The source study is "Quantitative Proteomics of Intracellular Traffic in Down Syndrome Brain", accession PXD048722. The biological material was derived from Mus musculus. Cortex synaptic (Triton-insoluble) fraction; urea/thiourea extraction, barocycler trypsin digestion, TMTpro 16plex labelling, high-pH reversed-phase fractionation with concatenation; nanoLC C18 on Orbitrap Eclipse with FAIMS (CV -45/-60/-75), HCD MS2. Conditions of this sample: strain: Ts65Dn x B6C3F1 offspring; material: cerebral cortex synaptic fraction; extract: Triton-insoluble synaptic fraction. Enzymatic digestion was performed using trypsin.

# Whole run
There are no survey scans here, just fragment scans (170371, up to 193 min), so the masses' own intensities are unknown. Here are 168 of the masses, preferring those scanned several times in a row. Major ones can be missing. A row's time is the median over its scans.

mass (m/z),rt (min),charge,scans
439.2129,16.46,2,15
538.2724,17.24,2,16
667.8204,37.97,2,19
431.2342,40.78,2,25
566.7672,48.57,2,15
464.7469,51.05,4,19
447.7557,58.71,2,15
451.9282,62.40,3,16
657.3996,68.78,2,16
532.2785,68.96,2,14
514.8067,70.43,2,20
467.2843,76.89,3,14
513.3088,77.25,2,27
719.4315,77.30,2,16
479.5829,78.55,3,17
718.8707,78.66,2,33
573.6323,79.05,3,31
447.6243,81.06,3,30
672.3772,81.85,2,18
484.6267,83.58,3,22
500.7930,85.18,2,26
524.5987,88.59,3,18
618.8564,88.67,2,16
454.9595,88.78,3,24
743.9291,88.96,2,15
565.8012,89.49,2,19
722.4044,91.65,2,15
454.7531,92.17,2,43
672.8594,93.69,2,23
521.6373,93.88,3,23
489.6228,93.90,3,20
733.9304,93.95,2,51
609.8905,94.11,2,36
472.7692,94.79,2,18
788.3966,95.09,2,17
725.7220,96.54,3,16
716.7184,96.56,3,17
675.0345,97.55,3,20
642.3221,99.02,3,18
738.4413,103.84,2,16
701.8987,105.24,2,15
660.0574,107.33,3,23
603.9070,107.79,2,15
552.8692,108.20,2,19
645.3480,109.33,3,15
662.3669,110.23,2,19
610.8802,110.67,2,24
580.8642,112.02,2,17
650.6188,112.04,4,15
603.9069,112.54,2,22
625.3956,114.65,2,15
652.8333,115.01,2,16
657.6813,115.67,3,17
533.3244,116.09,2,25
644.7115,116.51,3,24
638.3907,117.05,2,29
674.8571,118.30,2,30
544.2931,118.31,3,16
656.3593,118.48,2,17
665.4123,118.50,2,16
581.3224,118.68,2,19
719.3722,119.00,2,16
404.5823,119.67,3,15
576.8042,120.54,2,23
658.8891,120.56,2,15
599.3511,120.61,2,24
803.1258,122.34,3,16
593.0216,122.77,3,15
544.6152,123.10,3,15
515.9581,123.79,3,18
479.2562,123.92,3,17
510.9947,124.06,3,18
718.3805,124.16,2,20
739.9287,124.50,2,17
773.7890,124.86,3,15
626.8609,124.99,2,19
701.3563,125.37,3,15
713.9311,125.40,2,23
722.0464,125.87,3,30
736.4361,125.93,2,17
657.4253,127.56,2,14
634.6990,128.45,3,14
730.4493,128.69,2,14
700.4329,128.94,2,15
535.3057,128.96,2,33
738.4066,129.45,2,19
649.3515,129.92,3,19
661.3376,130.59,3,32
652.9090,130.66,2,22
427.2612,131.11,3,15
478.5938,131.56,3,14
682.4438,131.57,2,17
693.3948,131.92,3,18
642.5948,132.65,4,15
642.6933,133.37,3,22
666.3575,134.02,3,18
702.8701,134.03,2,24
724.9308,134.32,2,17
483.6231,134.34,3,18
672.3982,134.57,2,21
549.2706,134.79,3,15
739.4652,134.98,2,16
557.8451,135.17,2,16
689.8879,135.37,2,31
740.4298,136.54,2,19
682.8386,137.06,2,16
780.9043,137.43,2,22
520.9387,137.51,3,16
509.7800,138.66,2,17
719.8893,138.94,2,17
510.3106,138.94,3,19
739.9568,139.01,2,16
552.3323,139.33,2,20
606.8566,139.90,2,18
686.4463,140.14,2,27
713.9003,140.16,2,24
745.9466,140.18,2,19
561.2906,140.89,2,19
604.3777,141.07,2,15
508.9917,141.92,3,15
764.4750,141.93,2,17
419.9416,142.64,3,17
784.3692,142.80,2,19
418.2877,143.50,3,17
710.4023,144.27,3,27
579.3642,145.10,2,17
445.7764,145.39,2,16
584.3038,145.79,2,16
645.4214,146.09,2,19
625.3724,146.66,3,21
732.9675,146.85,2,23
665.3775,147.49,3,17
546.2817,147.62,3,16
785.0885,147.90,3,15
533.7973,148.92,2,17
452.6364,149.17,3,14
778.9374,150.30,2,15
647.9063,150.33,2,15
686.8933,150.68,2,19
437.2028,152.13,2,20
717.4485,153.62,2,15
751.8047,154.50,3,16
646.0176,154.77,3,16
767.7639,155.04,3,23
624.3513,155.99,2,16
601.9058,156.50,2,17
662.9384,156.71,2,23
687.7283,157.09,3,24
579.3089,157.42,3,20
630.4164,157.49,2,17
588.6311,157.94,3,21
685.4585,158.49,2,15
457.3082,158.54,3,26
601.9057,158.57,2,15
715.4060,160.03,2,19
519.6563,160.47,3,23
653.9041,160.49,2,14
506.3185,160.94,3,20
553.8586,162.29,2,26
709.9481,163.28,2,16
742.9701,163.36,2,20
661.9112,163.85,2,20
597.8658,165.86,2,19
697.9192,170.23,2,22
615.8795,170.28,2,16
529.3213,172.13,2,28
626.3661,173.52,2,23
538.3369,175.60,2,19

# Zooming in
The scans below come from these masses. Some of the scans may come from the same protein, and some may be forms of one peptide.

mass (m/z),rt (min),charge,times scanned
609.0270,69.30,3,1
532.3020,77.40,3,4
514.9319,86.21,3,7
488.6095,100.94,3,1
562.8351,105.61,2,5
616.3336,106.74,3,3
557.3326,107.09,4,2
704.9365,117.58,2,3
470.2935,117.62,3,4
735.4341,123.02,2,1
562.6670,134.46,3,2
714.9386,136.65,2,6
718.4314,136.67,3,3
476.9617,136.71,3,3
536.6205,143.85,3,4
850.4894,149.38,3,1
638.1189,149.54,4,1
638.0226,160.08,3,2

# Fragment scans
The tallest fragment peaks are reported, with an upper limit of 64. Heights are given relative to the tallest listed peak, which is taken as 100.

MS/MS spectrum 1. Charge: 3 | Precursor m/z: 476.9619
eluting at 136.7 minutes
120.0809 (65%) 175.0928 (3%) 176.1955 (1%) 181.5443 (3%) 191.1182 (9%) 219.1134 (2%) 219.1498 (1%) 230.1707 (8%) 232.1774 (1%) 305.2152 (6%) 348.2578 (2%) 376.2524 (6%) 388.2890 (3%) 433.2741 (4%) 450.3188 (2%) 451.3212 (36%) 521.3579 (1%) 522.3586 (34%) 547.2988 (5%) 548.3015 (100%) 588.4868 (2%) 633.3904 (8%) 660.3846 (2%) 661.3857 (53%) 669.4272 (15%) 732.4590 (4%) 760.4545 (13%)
Peak annotations: 120.0809 -> imm F, 191.1182 -> int. FA-CO, 219.1134 -> int. FA, 305.2152 -> intact tag, 348.2578 -> a1, 376.2524 -> b1, 433.2741 -> b2, 451.3212 -> y1, 522.3586 -> y2, 548.3015 -> b3, 633.3904 -> a4, 661.3857 -> b4, 669.4272 -> y3, 732.4590 -> a5, 760.4545 -> b5
Peptide: [+304.2071]-AGDLVFAK[+304.2071]
How sure: very high, 99%

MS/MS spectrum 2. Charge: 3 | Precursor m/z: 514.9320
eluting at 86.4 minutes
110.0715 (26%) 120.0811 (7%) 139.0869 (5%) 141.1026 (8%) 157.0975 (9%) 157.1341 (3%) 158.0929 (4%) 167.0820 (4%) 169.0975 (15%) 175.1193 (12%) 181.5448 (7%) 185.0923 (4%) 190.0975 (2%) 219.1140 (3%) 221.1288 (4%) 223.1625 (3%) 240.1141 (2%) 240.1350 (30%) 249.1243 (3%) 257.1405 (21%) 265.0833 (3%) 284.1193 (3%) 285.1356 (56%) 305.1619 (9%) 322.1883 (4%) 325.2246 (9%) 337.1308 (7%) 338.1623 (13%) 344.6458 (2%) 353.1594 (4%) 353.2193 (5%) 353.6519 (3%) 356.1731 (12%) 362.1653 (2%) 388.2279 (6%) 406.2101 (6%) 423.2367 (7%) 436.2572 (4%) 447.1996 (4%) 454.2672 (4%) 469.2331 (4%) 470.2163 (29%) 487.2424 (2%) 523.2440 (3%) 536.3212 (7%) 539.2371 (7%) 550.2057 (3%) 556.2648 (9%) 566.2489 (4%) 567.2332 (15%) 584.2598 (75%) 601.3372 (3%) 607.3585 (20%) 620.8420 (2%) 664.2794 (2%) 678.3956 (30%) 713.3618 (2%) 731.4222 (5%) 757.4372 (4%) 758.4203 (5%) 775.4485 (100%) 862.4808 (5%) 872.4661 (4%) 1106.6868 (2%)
Peak annotations: 110.0715 -> imm H, 120.0811 -> imm F, 141.1026 -> int. PA-CO, 157.0975 -> int. PS-CO, 158.0929 -> y1-NH3, 167.0820 -> int. PS-H2O, 169.0975 -> int. PA, 175.1193 -> y1, 185.0923 -> int. PS, 219.1140 -> int. FA, 221.1288 -> int. TF-CO, 240.1350 -> int. PAA, 249.1243 -> int. TF, 257.1405 -> a2, 284.1193 -> b5-NH3++, 285.1356 -> b2, 305.1619 -> y2-NH3, 322.1883 -> y2, 338.1623 -> b3-H2O, 353.2193 -> int. PAAL, 356.1731 -> b3, 388.2279 -> y7++, 406.2101 -> y3-NH3, 423.2367 -> y3, 447.1996 -> int. FANN, 454.2672 -> int. PAALT, 470.2163 -> b4, 536.3212 -> y4, 556.2648 -> a5, 566.2489 -> b5-H2O, 567.2332 -> b5-NH3, 584.2598 -> b5, 601.3372 -> int. PAALTF, 607.3585 -> y5, 664.2794 -> b6-NH3, 678.3956 -> y6, 757.4372 -> y7-H2O, 758.4203 -> y7-NH3, 775.4485 -> y7, 862.4808 -> y8
Peptide: HFANNPSPAALTFR
How sure: very high, 99%

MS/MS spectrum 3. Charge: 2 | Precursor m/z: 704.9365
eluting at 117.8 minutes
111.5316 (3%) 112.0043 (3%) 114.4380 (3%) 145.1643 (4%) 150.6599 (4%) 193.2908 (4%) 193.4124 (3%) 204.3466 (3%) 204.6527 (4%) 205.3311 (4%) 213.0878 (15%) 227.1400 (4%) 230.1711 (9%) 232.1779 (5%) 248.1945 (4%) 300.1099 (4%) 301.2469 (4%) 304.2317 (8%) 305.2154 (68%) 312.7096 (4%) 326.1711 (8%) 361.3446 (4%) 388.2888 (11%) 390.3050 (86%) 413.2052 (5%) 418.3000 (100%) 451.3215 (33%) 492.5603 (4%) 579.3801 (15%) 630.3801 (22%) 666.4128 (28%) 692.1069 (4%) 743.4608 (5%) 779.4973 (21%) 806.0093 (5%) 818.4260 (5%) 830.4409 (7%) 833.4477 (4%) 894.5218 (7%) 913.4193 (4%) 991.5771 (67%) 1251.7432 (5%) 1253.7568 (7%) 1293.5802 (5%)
Peak annotations: 213.0878 -> int. PD, 305.2154 -> intact tag, 326.1711 -> int. PDI, 390.3050 -> a1, 413.2052 -> int. PDIS, 418.3000 -> b1, 451.3215 -> y1, 579.3801 -> y2, 630.3801 -> b3, 666.4128 -> y3, 743.4608 -> b4, 779.4973 -> y4, 894.5218 -> y5, 991.5771 -> y6
Peptide: [+304.2071]-IPDISQK[+304.2071]
How sure: very high, 99%

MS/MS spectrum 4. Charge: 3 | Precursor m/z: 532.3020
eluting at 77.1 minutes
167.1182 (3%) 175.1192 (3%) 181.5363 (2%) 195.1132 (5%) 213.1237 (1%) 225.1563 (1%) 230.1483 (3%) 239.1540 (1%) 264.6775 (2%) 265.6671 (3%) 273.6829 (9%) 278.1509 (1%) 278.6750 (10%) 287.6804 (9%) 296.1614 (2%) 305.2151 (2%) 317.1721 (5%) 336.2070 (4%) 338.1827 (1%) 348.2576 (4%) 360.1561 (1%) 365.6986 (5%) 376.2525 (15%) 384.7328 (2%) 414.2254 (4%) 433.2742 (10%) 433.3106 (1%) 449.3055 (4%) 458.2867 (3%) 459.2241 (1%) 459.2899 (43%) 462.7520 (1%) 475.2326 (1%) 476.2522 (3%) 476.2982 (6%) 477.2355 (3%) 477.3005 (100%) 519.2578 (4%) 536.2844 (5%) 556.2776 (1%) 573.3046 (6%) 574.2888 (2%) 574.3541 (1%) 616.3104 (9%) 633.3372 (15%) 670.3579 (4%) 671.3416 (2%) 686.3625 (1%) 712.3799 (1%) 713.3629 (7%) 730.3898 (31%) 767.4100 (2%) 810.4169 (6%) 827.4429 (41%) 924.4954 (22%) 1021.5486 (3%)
Peak annotations: 167.1182 -> int. PP-CO, 175.1192 -> y1, 195.1132 -> int. PP, 278.1509 -> int. TPP-H2O, 296.1614 -> int. TPP, 305.2151 -> intact tag, 317.1721 -> y5++, 338.1827 -> y2, 348.2576 -> a1, 365.6986 -> y6++, 376.2525 -> b1, 414.2254 -> y7++, 449.3055 -> a2, 459.2241 -> int. PPTY, 459.2899 -> b2-H2O, 462.7520 -> y8++, 477.3005 -> b2, 519.2578 -> y4-NH3, 536.2844 -> y4, 556.2776 -> int. PPPTY, 574.3541 -> b3, 616.3104 -> y5-NH3, 633.3372 -> y5, 712.3799 -> y6-H2O, 713.3629 -> y6-NH3, 730.3898 -> y6, 810.4169 -> y7-NH3, 827.4429 -> y7, 924.4954 -> y8, 1021.5486 -> y9
Peptide: [+304.2071]-ATPPPPPPPTYR
How sure: very high, 99%

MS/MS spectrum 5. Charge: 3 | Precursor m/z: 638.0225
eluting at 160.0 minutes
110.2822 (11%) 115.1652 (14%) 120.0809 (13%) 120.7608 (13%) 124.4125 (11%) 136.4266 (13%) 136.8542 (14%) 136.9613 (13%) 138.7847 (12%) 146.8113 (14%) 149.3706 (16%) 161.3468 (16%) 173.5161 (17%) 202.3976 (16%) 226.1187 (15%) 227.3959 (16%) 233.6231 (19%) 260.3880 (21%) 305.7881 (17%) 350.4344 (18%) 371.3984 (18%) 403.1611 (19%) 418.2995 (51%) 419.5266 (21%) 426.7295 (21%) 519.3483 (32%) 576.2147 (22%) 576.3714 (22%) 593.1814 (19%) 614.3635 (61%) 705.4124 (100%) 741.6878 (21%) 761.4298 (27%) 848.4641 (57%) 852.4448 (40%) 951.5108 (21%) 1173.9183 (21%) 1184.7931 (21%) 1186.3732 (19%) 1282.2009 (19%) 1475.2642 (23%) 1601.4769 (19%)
Peak annotations: 120.0809 -> imm F, 226.1187 -> int. PAG, 418.2995 -> b1, 519.3483 -> b2, 576.3714 -> b3, 614.3635 -> y6, 705.4124 -> b4, 761.4298 -> y7, 848.4641 -> y8, 852.4448 -> b5, 951.5108 -> b6
Peptide: [+304.2071]-ITGEM[+15.9949]VLSFPAGITR
How sure: very high, 99%

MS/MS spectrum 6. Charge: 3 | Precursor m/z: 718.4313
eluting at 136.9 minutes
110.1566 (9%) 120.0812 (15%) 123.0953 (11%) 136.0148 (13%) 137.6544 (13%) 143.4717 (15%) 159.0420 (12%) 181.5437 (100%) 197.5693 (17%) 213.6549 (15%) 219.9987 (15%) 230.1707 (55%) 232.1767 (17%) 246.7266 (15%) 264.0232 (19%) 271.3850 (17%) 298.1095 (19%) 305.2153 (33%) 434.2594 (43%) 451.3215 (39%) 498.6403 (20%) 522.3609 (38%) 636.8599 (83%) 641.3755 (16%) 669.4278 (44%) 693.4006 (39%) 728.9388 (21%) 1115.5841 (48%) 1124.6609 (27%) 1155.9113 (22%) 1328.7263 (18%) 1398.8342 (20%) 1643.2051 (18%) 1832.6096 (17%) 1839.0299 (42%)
Compared with scan 1, this peptide measures about 724.41 Da heavier. Shared peaks include scan 1's y1, y2 and y3.
Peak annotations: 120.0812 -> imm F, 305.2153 -> intact tag, 434.2594 -> b1, 451.3215 -> y1, 522.3609 -> y2, 636.8599 -> b6++, 669.4278 -> y3, 693.4006 -> b7++, 1124.6609 -> y8
Peptide: [+304.2071]-EYK[+304.2071]AGDLVFAK[+304.2071]
How sure: very high, 99%

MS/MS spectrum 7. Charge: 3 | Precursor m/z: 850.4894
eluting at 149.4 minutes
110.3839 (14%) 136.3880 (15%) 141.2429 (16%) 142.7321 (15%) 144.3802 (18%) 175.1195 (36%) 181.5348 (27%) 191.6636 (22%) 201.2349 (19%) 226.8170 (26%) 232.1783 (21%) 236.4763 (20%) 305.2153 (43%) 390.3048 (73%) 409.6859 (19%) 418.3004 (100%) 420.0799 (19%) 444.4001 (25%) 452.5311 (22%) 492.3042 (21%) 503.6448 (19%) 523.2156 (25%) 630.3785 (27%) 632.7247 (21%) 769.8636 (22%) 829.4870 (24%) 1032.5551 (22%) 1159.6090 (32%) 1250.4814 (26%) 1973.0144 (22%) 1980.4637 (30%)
Peak annotations: 175.1195 -> y1, 305.2153 -> intact tag, 390.3048 -> a1, 418.3004 -> b1, 630.3785 -> b3, 829.4870 -> y9, 1159.6090 -> y12
Peptide: [+304.2071]-IPDISQK[+304.2071]SENGGVGSLLAR
How sure: high, 90%

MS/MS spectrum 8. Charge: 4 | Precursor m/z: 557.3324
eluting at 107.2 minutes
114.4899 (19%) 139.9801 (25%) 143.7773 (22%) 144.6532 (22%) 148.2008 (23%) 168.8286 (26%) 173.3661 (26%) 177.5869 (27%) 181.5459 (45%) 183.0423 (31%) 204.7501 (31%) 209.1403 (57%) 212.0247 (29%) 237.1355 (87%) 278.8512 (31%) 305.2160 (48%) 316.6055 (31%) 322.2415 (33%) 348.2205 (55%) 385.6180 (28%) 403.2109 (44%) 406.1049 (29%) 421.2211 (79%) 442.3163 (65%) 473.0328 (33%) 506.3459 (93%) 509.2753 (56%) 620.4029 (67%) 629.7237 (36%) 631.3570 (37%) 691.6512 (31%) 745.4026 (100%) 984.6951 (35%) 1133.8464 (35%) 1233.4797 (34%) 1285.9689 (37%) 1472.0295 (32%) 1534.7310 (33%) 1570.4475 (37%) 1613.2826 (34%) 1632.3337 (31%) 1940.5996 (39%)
Peak annotations: 209.1403 -> a2, 237.1355 -> b2, 305.2160 -> intact tag, 403.2109 -> b4-H2O, 421.2211 -> b4, 442.3163 -> y2++, 506.3459 -> y3++, 509.2753 -> int. PSPLN, 620.4029 -> y5++, 631.3570 -> b6, 745.4026 -> b7
Peptide: HVPSPLNLEEVQK[+304.2071]K[+304.2071]
How sure: very high, 99%

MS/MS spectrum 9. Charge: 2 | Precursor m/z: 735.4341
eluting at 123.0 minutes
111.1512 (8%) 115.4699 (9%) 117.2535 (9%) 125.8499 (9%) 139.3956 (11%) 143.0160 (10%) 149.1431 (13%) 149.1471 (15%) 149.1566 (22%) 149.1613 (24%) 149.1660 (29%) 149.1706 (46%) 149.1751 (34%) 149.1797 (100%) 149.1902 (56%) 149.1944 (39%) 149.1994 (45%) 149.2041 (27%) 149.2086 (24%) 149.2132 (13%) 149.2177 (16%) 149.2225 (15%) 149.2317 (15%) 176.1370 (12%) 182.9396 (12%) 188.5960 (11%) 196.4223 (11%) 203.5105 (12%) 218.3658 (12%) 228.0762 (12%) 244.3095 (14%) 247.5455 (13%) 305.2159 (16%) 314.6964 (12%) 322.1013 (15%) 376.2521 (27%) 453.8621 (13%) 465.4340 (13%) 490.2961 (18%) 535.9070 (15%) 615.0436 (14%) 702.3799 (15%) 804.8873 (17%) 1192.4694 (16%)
Peak annotations: 305.2159 -> intact tag, 376.2521 -> b1, 490.2961 -> b2, 702.3799 -> b4
Peptide: [+304.2071]-ANPDLFGK[+304.2071]
How sure: high, 90%

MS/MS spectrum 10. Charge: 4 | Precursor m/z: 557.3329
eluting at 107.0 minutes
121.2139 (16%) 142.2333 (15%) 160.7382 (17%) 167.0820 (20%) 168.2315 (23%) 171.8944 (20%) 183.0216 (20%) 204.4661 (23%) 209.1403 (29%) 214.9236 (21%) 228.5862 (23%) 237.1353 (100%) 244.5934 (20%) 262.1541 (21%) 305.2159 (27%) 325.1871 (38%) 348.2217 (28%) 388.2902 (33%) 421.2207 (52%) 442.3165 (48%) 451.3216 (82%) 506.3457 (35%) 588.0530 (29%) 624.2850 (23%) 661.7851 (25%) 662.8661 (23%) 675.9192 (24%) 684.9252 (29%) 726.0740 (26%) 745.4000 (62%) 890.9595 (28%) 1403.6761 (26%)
The same precursor as scan 8 and at about the same time. The peaks in common include scan 8's b2, b4, b7, y2++ and y3++.
Peak annotations: 209.1403 -> a2, 237.1353 -> b2, 305.2159 -> intact tag, 325.1871 -> int. PLN, 421.2207 -> b4, 442.3165 -> y2++, 451.3216 -> y1, 506.3457 -> y3++, 675.9192 -> y6-H2O++, 684.9252 -> y6++, 745.4000 -> b7
Peptide: HVPSPLNLEEVQK[+304.2071]K[+304.2071]
How sure: very high, 99%

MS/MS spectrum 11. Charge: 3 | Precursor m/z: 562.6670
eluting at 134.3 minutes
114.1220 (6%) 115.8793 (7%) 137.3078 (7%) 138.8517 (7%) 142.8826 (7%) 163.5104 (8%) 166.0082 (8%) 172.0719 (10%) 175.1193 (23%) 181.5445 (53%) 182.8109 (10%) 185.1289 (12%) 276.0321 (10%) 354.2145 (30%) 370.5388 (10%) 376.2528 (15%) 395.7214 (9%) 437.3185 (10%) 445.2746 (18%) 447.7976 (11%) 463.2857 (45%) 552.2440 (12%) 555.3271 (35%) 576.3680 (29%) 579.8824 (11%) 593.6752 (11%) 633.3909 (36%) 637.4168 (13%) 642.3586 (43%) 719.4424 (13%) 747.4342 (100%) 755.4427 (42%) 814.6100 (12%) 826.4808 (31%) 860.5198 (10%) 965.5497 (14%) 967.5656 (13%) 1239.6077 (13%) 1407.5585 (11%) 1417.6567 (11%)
Peak annotations: 172.0719 -> int. GN, 175.1193 -> y1, 185.1289 -> int. IA, 354.2145 -> y3-NH3, 376.2528 -> b1, 445.2746 -> b2-H2O, 463.2857 -> b2, 555.3271 -> y5, 576.3680 -> b3, 633.3909 -> b4, 642.3586 -> y6, 719.4424 -> a5, 747.4342 -> b5, 755.4427 -> y7, 826.4808 -> y8, 860.5198 -> b6
Peptide: [+304.2071]-ASIGNIALSPSPVR
How sure: very high, 99%

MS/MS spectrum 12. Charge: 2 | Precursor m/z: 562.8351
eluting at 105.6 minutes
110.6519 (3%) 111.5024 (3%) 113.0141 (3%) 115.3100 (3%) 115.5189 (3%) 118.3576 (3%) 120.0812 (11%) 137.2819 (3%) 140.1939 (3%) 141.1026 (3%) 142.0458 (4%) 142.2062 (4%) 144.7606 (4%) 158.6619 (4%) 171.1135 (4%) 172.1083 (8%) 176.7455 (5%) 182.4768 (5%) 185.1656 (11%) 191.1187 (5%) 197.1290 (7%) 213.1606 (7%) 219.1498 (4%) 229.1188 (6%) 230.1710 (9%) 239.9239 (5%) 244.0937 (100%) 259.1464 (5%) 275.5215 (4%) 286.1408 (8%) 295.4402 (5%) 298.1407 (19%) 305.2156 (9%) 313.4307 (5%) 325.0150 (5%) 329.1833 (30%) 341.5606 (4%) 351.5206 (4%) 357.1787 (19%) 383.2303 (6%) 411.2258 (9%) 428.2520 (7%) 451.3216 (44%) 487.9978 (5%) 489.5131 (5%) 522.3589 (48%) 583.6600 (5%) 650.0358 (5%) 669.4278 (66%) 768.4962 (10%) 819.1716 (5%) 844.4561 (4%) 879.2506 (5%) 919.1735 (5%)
Relative to scan 1, this peptide measures about 304.21 Da lighter. The peaks in common include scan 1's y1, y2 and y3. Moved by the same mass: that scan's b3 to 244.0937, b4 to 357.1787.
Peak annotations: 120.0812 -> imm F, 185.1656 -> int. LV-CO, 213.1606 -> int. LV, 229.1188 -> int. DL, 244.0937 -> b3, 286.1408 -> int. GDL, 305.2156 -> intact tag, 329.1833 -> a4, 357.1787 -> b4, 451.3216 -> y1, 522.3589 -> y2, 669.4278 -> y3, 768.4962 -> y4
Peptide: AGDLVFAK[+304.2071]
How sure: very high, 99%

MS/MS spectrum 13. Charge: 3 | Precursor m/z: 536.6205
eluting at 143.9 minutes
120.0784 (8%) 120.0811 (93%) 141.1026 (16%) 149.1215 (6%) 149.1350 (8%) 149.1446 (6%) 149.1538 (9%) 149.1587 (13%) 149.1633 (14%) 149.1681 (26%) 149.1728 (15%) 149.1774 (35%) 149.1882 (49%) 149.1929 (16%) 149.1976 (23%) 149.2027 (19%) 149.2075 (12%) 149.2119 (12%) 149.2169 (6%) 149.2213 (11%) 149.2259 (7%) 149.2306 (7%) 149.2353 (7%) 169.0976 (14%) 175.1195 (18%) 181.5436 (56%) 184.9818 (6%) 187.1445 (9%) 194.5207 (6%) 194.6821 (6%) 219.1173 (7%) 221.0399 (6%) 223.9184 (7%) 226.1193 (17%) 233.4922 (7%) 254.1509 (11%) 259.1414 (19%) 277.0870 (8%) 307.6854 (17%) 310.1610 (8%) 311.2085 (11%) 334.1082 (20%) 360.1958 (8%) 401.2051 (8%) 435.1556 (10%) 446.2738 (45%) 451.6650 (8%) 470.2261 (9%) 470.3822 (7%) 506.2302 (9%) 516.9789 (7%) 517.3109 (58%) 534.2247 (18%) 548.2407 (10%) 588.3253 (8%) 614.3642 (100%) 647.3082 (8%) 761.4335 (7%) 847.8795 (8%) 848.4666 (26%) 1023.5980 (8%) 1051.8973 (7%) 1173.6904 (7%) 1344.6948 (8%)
Against scan 5, the neutral mass is about 304.21 Da lighter. The peaks in common include scan 5's y6, y7 and y8. Shifted by that mass: scan 5's b4 to 401.2051, b5 to 548.2407, b6 to 647.3082.
Peak annotations: 120.0811 -> imm F, 141.1026 -> int. PA-CO, 169.0976 -> int. PA, 175.1195 -> y1, 187.1445 -> a2, 226.1193 -> int. PAG, 254.1509 -> b3-H2O, 259.1414 -> y2-NH3, 277.0870 -> int. EM[+15.9949], 307.6854 -> y6++, 334.1082 -> int. GEM[+15.9949], 360.1958 -> int. M[+15.9949]VL, 401.2051 -> b4, 435.1556 -> int. TGEM[+15.9949], 446.2738 -> y4, 517.3109 -> y5, 548.2407 -> b5, 614.3642 -> y6, 647.3082 -> b6, 761.4335 -> y7, 848.4666 -> y8
Peptide: ITGEM[+15.9949]VLSFPAGITR
How sure: very high, 99%

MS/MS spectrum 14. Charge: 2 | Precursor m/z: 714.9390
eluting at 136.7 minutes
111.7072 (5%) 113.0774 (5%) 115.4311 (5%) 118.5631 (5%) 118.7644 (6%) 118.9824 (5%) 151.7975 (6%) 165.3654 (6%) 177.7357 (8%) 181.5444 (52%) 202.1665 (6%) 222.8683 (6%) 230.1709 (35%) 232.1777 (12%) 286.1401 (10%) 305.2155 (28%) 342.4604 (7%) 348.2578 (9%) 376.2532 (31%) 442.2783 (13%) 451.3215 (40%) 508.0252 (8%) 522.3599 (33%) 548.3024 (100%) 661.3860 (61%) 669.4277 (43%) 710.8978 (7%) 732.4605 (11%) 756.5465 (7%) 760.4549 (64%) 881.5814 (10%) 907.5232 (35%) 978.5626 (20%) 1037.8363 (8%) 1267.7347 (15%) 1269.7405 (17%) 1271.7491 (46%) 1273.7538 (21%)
Same neutral mass as scan 1, at another charge and at about the same time. The peaks in common include scan 1's b1, b3, b4, b5, y1, y2 and y3.
Peak annotations: 286.1401 -> int. GDL, 305.2155 -> intact tag, 348.2578 -> a1, 376.2532 -> b1, 451.3215 -> y1, 522.3599 -> y2, 548.3024 -> b3, 661.3860 -> b4, 669.4277 -> y3, 732.4605 -> a5, 760.4549 -> b5, 881.5814 -> y5, 907.5232 -> b6, 978.5626 -> b7
Peptide: [+304.2071]-AGDLVFAK[+304.2071]
How sure: very high, 99%

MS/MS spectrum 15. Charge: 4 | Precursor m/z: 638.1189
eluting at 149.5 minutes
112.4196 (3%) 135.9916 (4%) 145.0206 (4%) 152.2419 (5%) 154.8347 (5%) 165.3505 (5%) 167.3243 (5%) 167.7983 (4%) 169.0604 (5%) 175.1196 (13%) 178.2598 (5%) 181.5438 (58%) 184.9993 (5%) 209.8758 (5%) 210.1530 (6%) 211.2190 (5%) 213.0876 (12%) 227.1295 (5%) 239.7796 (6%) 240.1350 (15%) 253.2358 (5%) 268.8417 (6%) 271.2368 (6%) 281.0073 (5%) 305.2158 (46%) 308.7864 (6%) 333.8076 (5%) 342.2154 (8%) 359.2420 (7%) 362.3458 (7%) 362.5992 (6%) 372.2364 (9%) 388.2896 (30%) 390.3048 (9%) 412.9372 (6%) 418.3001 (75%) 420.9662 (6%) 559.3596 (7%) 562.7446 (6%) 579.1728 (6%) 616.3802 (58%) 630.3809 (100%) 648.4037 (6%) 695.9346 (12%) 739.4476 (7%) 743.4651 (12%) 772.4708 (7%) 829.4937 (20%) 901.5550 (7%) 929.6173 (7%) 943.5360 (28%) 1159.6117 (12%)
Same neutral mass as scan 7, at another charge and at about the same time. Recurring here: scan 7's b1, b3, y1, y9 and y12.
Peak annotations: 175.1196 -> y1, 213.0876 -> int. PD, 305.2158 -> intact tag, 342.2154 -> y3-NH3, 359.2420 -> y3, 390.3048 -> a1, 418.3001 -> b1, 559.3596 -> y5, 616.3802 -> y6, 630.3809 -> b3, 648.4037 -> int. SQK[+304.2071], 695.9346 -> b7++, 739.4476 -> b8++, 743.4651 -> b4, 772.4708 -> y8, 829.4937 -> y9, 943.5360 -> y10, 1159.6117 -> y12
Peptide: [+304.2071]-IPDISQK[+304.2071]SENGGVGSLLAR
How sure: very high, 99%

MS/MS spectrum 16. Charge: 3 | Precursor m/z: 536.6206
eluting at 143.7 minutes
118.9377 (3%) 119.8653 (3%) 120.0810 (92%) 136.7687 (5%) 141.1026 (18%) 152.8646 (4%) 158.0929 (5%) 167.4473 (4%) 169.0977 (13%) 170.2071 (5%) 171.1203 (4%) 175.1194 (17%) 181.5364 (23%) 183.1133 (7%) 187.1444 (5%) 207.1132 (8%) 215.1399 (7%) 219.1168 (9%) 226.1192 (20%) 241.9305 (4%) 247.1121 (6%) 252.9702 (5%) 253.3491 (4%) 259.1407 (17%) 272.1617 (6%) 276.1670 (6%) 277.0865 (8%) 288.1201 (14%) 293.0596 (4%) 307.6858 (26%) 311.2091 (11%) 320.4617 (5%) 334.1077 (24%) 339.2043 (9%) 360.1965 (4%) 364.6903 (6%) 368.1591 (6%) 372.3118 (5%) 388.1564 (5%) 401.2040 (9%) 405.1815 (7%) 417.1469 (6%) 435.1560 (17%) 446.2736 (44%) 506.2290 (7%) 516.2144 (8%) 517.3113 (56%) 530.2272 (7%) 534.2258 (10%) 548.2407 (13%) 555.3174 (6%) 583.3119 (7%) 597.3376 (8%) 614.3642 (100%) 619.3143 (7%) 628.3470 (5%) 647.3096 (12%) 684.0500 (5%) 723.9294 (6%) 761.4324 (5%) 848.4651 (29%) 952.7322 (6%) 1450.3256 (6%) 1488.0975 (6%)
Same precursor as scan 13 and at about the same time. Recurring here: scan 13's b6, y1, y4, y5, y6, y6++, y7 and y8.
Peak annotations: 120.0810 -> imm F, 141.1026 -> int. PA-CO, 158.0929 -> y1-NH3, 169.0977 -> int. PA, 175.1194 -> y1, 187.1444 -> a2, 215.1399 -> b2, 219.1168 -> int. M[+15.9949]V-CO, 226.1192 -> int. PAG, 247.1121 -> int. M[+15.9949]V, 259.1407 -> y2-NH3, 272.1617 -> b3, 276.1670 -> y2, 277.0865 -> int. EM[+15.9949], 288.1201 -> int. TGE, 307.6858 -> y6++, 334.1077 -> int. GEM[+15.9949], 339.2043 -> int. PAGI, 360.1965 -> int. M[+15.9949]VL, 401.2040 -> b4, 435.1560 -> int. TGEM[+15.9949], 446.2736 -> y4, 517.3113 -> y5, 530.2272 -> b5-H2O, 548.2407 -> b5, 583.3119 -> b6-CH4SO, 597.3376 -> y6-NH3, 614.3642 -> y6, 619.3143 -> a6, 647.3096 -> b6, 761.4324 -> y7, 848.4651 -> y8
Peptide: ITGEM[+15.9949]VLSFPAGITR
How sure: very high, 99%

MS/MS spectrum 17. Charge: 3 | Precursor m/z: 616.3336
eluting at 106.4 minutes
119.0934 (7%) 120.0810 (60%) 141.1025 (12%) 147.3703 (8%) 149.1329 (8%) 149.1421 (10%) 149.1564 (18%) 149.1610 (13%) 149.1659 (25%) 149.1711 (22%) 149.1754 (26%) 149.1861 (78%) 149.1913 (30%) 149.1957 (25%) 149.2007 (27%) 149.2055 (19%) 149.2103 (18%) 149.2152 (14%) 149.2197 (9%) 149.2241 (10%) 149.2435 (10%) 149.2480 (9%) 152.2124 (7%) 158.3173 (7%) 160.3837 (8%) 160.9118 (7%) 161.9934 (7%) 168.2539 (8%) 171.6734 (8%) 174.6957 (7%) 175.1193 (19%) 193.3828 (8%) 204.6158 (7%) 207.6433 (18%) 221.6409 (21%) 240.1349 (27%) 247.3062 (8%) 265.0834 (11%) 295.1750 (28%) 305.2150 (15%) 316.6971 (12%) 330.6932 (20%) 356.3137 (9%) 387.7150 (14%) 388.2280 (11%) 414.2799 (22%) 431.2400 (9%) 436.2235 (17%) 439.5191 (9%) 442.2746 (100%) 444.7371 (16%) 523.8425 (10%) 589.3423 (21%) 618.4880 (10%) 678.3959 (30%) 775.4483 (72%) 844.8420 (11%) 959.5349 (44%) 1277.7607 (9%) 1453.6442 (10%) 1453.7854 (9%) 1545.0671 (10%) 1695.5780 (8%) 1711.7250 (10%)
Compared with scan 2, the neutral mass is about 304.20 Da heavier. Shared peaks include that scan's y1, y6, y7 and y7++. Moved by the same mass: that scan's b2 to 589.3423.
Peak annotations: 120.0810 -> imm F, 175.1193 -> y1, 221.6409 -> b1++, 240.1349 -> int. PAA, 295.1750 -> b2++, 305.2150 -> intact tag, 330.6932 -> b3++, 387.7150 -> b4++, 388.2280 -> y7++, 414.2799 -> a1, 436.2235 -> b5-NH3++, 442.2746 -> b1, 444.7371 -> b5++, 589.3423 -> b2, 678.3959 -> y6, 775.4483 -> y7, 959.5349 -> y9
Peptide: [+304.2071]-HFANNPSPAALTFR
How sure: very high, 99%

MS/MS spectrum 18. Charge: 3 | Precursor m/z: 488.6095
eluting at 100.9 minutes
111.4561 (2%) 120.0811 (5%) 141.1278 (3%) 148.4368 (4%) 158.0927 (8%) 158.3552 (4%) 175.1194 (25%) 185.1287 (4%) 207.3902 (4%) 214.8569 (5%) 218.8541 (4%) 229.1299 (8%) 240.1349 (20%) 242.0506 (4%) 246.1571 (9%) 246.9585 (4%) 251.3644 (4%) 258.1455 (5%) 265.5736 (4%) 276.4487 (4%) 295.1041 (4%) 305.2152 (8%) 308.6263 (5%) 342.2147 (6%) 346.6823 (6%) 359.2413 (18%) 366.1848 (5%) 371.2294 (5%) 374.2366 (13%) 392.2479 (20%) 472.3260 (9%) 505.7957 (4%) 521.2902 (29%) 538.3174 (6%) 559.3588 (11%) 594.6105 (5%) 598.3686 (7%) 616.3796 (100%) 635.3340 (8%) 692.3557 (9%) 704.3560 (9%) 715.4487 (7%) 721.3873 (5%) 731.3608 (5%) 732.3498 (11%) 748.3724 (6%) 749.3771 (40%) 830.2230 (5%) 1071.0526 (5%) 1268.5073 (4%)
Relative to scan 15, this peptide measures about 1085.64 Da lighter. Recurring here: scan 15's y1, y3, y5 and y6.
Peak annotations: 158.0927 -> y1-NH3, 175.1194 -> y1, 185.1287 -> int. LA, 229.1299 -> y2-NH3, 240.1349 -> int. GSL-H2O, 246.1571 -> y2, 258.1455 -> int. GSL, 305.2152 -> intact tag, 342.2147 -> y3-NH3, 359.2413 -> y3, 371.2294 -> int. GSLL, 392.2479 -> b1, 472.3260 -> y4, 521.2902 -> b2, 559.3588 -> y5, 598.3686 -> y6-H2O, 616.3796 -> y6, 635.3340 -> b3, 692.3557 -> b4, 715.4487 -> y7, 721.3873 -> a5, 731.3608 -> b5-H2O, 732.3498 -> b5-NH3, 749.3771 -> b5
Peptide: [+304.2071]-SENGGVGSLLAR
How sure: very high, 99%

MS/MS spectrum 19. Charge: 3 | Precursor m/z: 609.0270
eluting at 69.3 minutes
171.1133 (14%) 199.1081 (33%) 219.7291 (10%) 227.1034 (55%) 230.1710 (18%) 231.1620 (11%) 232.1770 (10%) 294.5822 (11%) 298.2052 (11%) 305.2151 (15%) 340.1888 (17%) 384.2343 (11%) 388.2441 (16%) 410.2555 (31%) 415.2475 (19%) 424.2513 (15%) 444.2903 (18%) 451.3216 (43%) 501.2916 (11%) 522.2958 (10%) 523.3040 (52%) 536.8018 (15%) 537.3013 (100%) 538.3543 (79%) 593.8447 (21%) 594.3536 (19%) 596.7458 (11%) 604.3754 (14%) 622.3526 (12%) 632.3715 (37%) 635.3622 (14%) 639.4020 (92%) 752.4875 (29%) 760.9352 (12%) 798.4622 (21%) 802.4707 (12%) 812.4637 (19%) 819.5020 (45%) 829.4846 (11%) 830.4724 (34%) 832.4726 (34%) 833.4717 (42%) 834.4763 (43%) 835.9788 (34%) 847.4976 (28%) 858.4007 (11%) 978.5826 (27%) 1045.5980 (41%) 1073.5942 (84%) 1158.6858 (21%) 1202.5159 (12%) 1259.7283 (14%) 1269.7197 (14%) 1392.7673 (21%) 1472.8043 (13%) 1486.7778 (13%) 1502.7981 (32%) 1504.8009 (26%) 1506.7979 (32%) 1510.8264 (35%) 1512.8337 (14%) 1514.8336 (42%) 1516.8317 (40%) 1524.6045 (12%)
Peak annotations: 171.1133 -> int. TP-CO, 199.1081 -> int. TP, 227.1034 -> int. PE, 231.1620 -> b1++, 305.2151 -> intact tag, 340.1888 -> int. PEL, 415.2475 -> b5-H2O++, 424.2513 -> b5++, 451.3216 -> y1, 537.3013 -> b7++, 538.3543 -> y2, 593.8447 -> b8++, 632.3715 -> b3-NH3, 635.3622 -> b9-H2O++, 639.4020 -> y3, 752.4875 -> y4, 819.5020 -> a5, 829.4846 -> b5-H2O, 830.4724 -> b5-NH3, 847.4976 -> b5, 978.5826 -> y6, 1045.5980 -> a7, 1073.5942 -> b7, 1259.7283 -> y9-H2O, 1269.7197 -> b9-H2O
Peptide: [+304.2071]-RSTPTPELTSK[+304.2071]
How sure: very high, 99%

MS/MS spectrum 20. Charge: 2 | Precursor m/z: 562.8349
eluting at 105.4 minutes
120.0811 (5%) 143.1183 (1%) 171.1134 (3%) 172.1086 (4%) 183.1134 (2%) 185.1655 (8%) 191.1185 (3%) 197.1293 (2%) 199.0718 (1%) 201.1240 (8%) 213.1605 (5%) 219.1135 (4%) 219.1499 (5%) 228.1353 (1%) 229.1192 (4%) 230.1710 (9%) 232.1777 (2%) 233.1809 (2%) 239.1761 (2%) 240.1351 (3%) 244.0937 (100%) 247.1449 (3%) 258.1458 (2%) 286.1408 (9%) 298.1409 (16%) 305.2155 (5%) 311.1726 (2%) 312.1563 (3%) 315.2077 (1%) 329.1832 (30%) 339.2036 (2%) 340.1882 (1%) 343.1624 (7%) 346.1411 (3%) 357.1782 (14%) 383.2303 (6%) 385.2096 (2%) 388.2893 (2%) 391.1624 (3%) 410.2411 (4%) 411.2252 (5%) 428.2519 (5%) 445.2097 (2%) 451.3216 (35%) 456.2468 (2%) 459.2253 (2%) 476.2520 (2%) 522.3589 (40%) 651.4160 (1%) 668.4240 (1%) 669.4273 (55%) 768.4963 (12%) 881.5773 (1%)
Same precursor as scan 12 and at about the same time. Recurring here: scan 12's b3, b4, y1, y2, y3 and y4.
Peak annotations: 120.0811 -> imm F, 185.1655 -> int. LV-CO, 191.1185 -> int. FA-CO, 201.1240 -> int. DL-CO, 213.1605 -> int. LV, 219.1135 -> int. FA, 219.1499 -> int. VF-CO, 229.1192 -> int. DL, 244.0937 -> b3, 247.1449 -> int. VF, 286.1408 -> int. GDL, 305.2155 -> intact tag, 329.1832 -> a4, 357.1782 -> b4, 385.2096 -> int. GDLV, 428.2519 -> a5, 451.3216 -> y1, 456.2468 -> b5, 522.3589 -> y2, 651.4160 -> y3-H2O, 669.4273 -> y3, 768.4963 -> y4, 881.5773 -> y5
Peptide: AGDLVFAK[+304.2071]
How sure: very high, 99%

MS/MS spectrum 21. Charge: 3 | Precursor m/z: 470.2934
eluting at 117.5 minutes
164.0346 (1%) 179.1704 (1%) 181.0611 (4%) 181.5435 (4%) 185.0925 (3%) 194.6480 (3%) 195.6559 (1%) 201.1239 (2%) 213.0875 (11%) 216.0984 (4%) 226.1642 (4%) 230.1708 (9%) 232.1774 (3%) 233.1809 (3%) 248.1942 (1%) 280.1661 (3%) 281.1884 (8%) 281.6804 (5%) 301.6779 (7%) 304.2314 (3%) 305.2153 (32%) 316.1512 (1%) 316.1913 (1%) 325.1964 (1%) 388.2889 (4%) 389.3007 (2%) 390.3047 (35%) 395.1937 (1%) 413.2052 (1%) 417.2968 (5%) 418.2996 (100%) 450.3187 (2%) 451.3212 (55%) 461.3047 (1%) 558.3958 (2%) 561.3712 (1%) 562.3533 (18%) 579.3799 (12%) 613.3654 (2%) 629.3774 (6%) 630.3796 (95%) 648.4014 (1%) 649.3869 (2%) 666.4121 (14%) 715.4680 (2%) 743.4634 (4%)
Same neutral mass as scan 3, in a different charge state and at about the same time. The peaks in common include that scan's b1, b3, b4, y1, y2 and y3.
Peak annotations: 185.0925 -> int. PD-CO, 201.1239 -> int. IS, 213.0875 -> int. PD, 216.0984 -> int. SQ, 226.1642 -> y1++, 281.6804 -> y2-NH3++, 305.2153 -> intact tag, 316.1512 -> int. DIS, 325.1964 -> y3-NH3++, 390.3047 -> a1, 413.2052 -> int. PDIS, 418.2996 -> b1, 451.3212 -> y1, 561.3712 -> y2-H2O, 562.3533 -> y2-NH3, 579.3799 -> y2, 630.3796 -> b3, 648.4014 -> y3-H2O, 649.3869 -> y3-NH3, 666.4121 -> y3, 715.4680 -> a4, 743.4634 -> b4
Peptide: [+304.2071]-IPDISQK[+304.2071]
How sure: high, 95%

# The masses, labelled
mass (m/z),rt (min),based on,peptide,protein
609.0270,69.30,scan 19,[+304.2071]-RSTPTPELTSK[+304.2071],Sgip1
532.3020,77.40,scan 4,[+304.2071]-ATPPPPPPPTYR,Sgip1
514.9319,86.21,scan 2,HFANNPSPAALTFR,Sgip1
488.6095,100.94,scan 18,[+304.2071]-SENGGVGSLLAR,Sgip1
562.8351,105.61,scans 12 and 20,AGDLVFAK[+304.2071],Hdgfl3
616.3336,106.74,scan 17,[+304.2071]-HFANNPSPAALTFR,Sgip1
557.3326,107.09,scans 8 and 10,HVPSPLNLEEVQK[+304.2071]K[+304.2071],Sgip1
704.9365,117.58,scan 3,[+304.2071]-IPDISQK[+304.2071],Sgip1
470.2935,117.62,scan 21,[+304.2071]-IPDISQK[+304.2071],Sgip1
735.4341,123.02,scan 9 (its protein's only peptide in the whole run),[+304.2071]-ANPDLFGK[+304.2071],Kics2 (rests on one peptide)
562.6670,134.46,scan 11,[+304.2071]-ASIGNIALSPSPVR,Sgip1
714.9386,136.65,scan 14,[+304.2071]-AGDLVFAK[+304.2071],Hdgfl3
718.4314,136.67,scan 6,[+304.2071]-EYK[+304.2071]AGDLVFAK[+304.2071],Hdgfl3
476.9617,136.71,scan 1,[+304.2071]-AGDLVFAK[+304.2071],Hdgfl3
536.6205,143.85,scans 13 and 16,ITGEM[+15.9949]VLSFPAGITR,Sgip1
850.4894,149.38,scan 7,[+304.2071]-IPDISQK[+304.2071]SENGGVGSLLAR,Sgip1
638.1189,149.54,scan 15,[+304.2071]-IPDISQK[+304.2071]SENGGVGSLLAR,Sgip1
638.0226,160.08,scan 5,[+304.2071]-ITGEM[+15.9949]VLSFPAGITR,Sgip1

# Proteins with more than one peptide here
- Scans 1, 6, 12, 14 and 20: 2 peptides of Hepatoma-derived growth factor-related protein 3 (Hdgfl3, Q9JMG7). These scans cover residues 8-18 of its 202 residues.
- Scans 2, 3, 4, 5, 7, 8, 10, 11, 13, 15, 16, 17, 18, 19 and 21: 9 peptides of SH3-containing GRB2-like protein 3-interacting protein 1 (Sgip1, Q8VD37). These scans cover residues 141-154, 178-188, 368-381, 408-419, 564-592 and 734-752 of its 806 residues.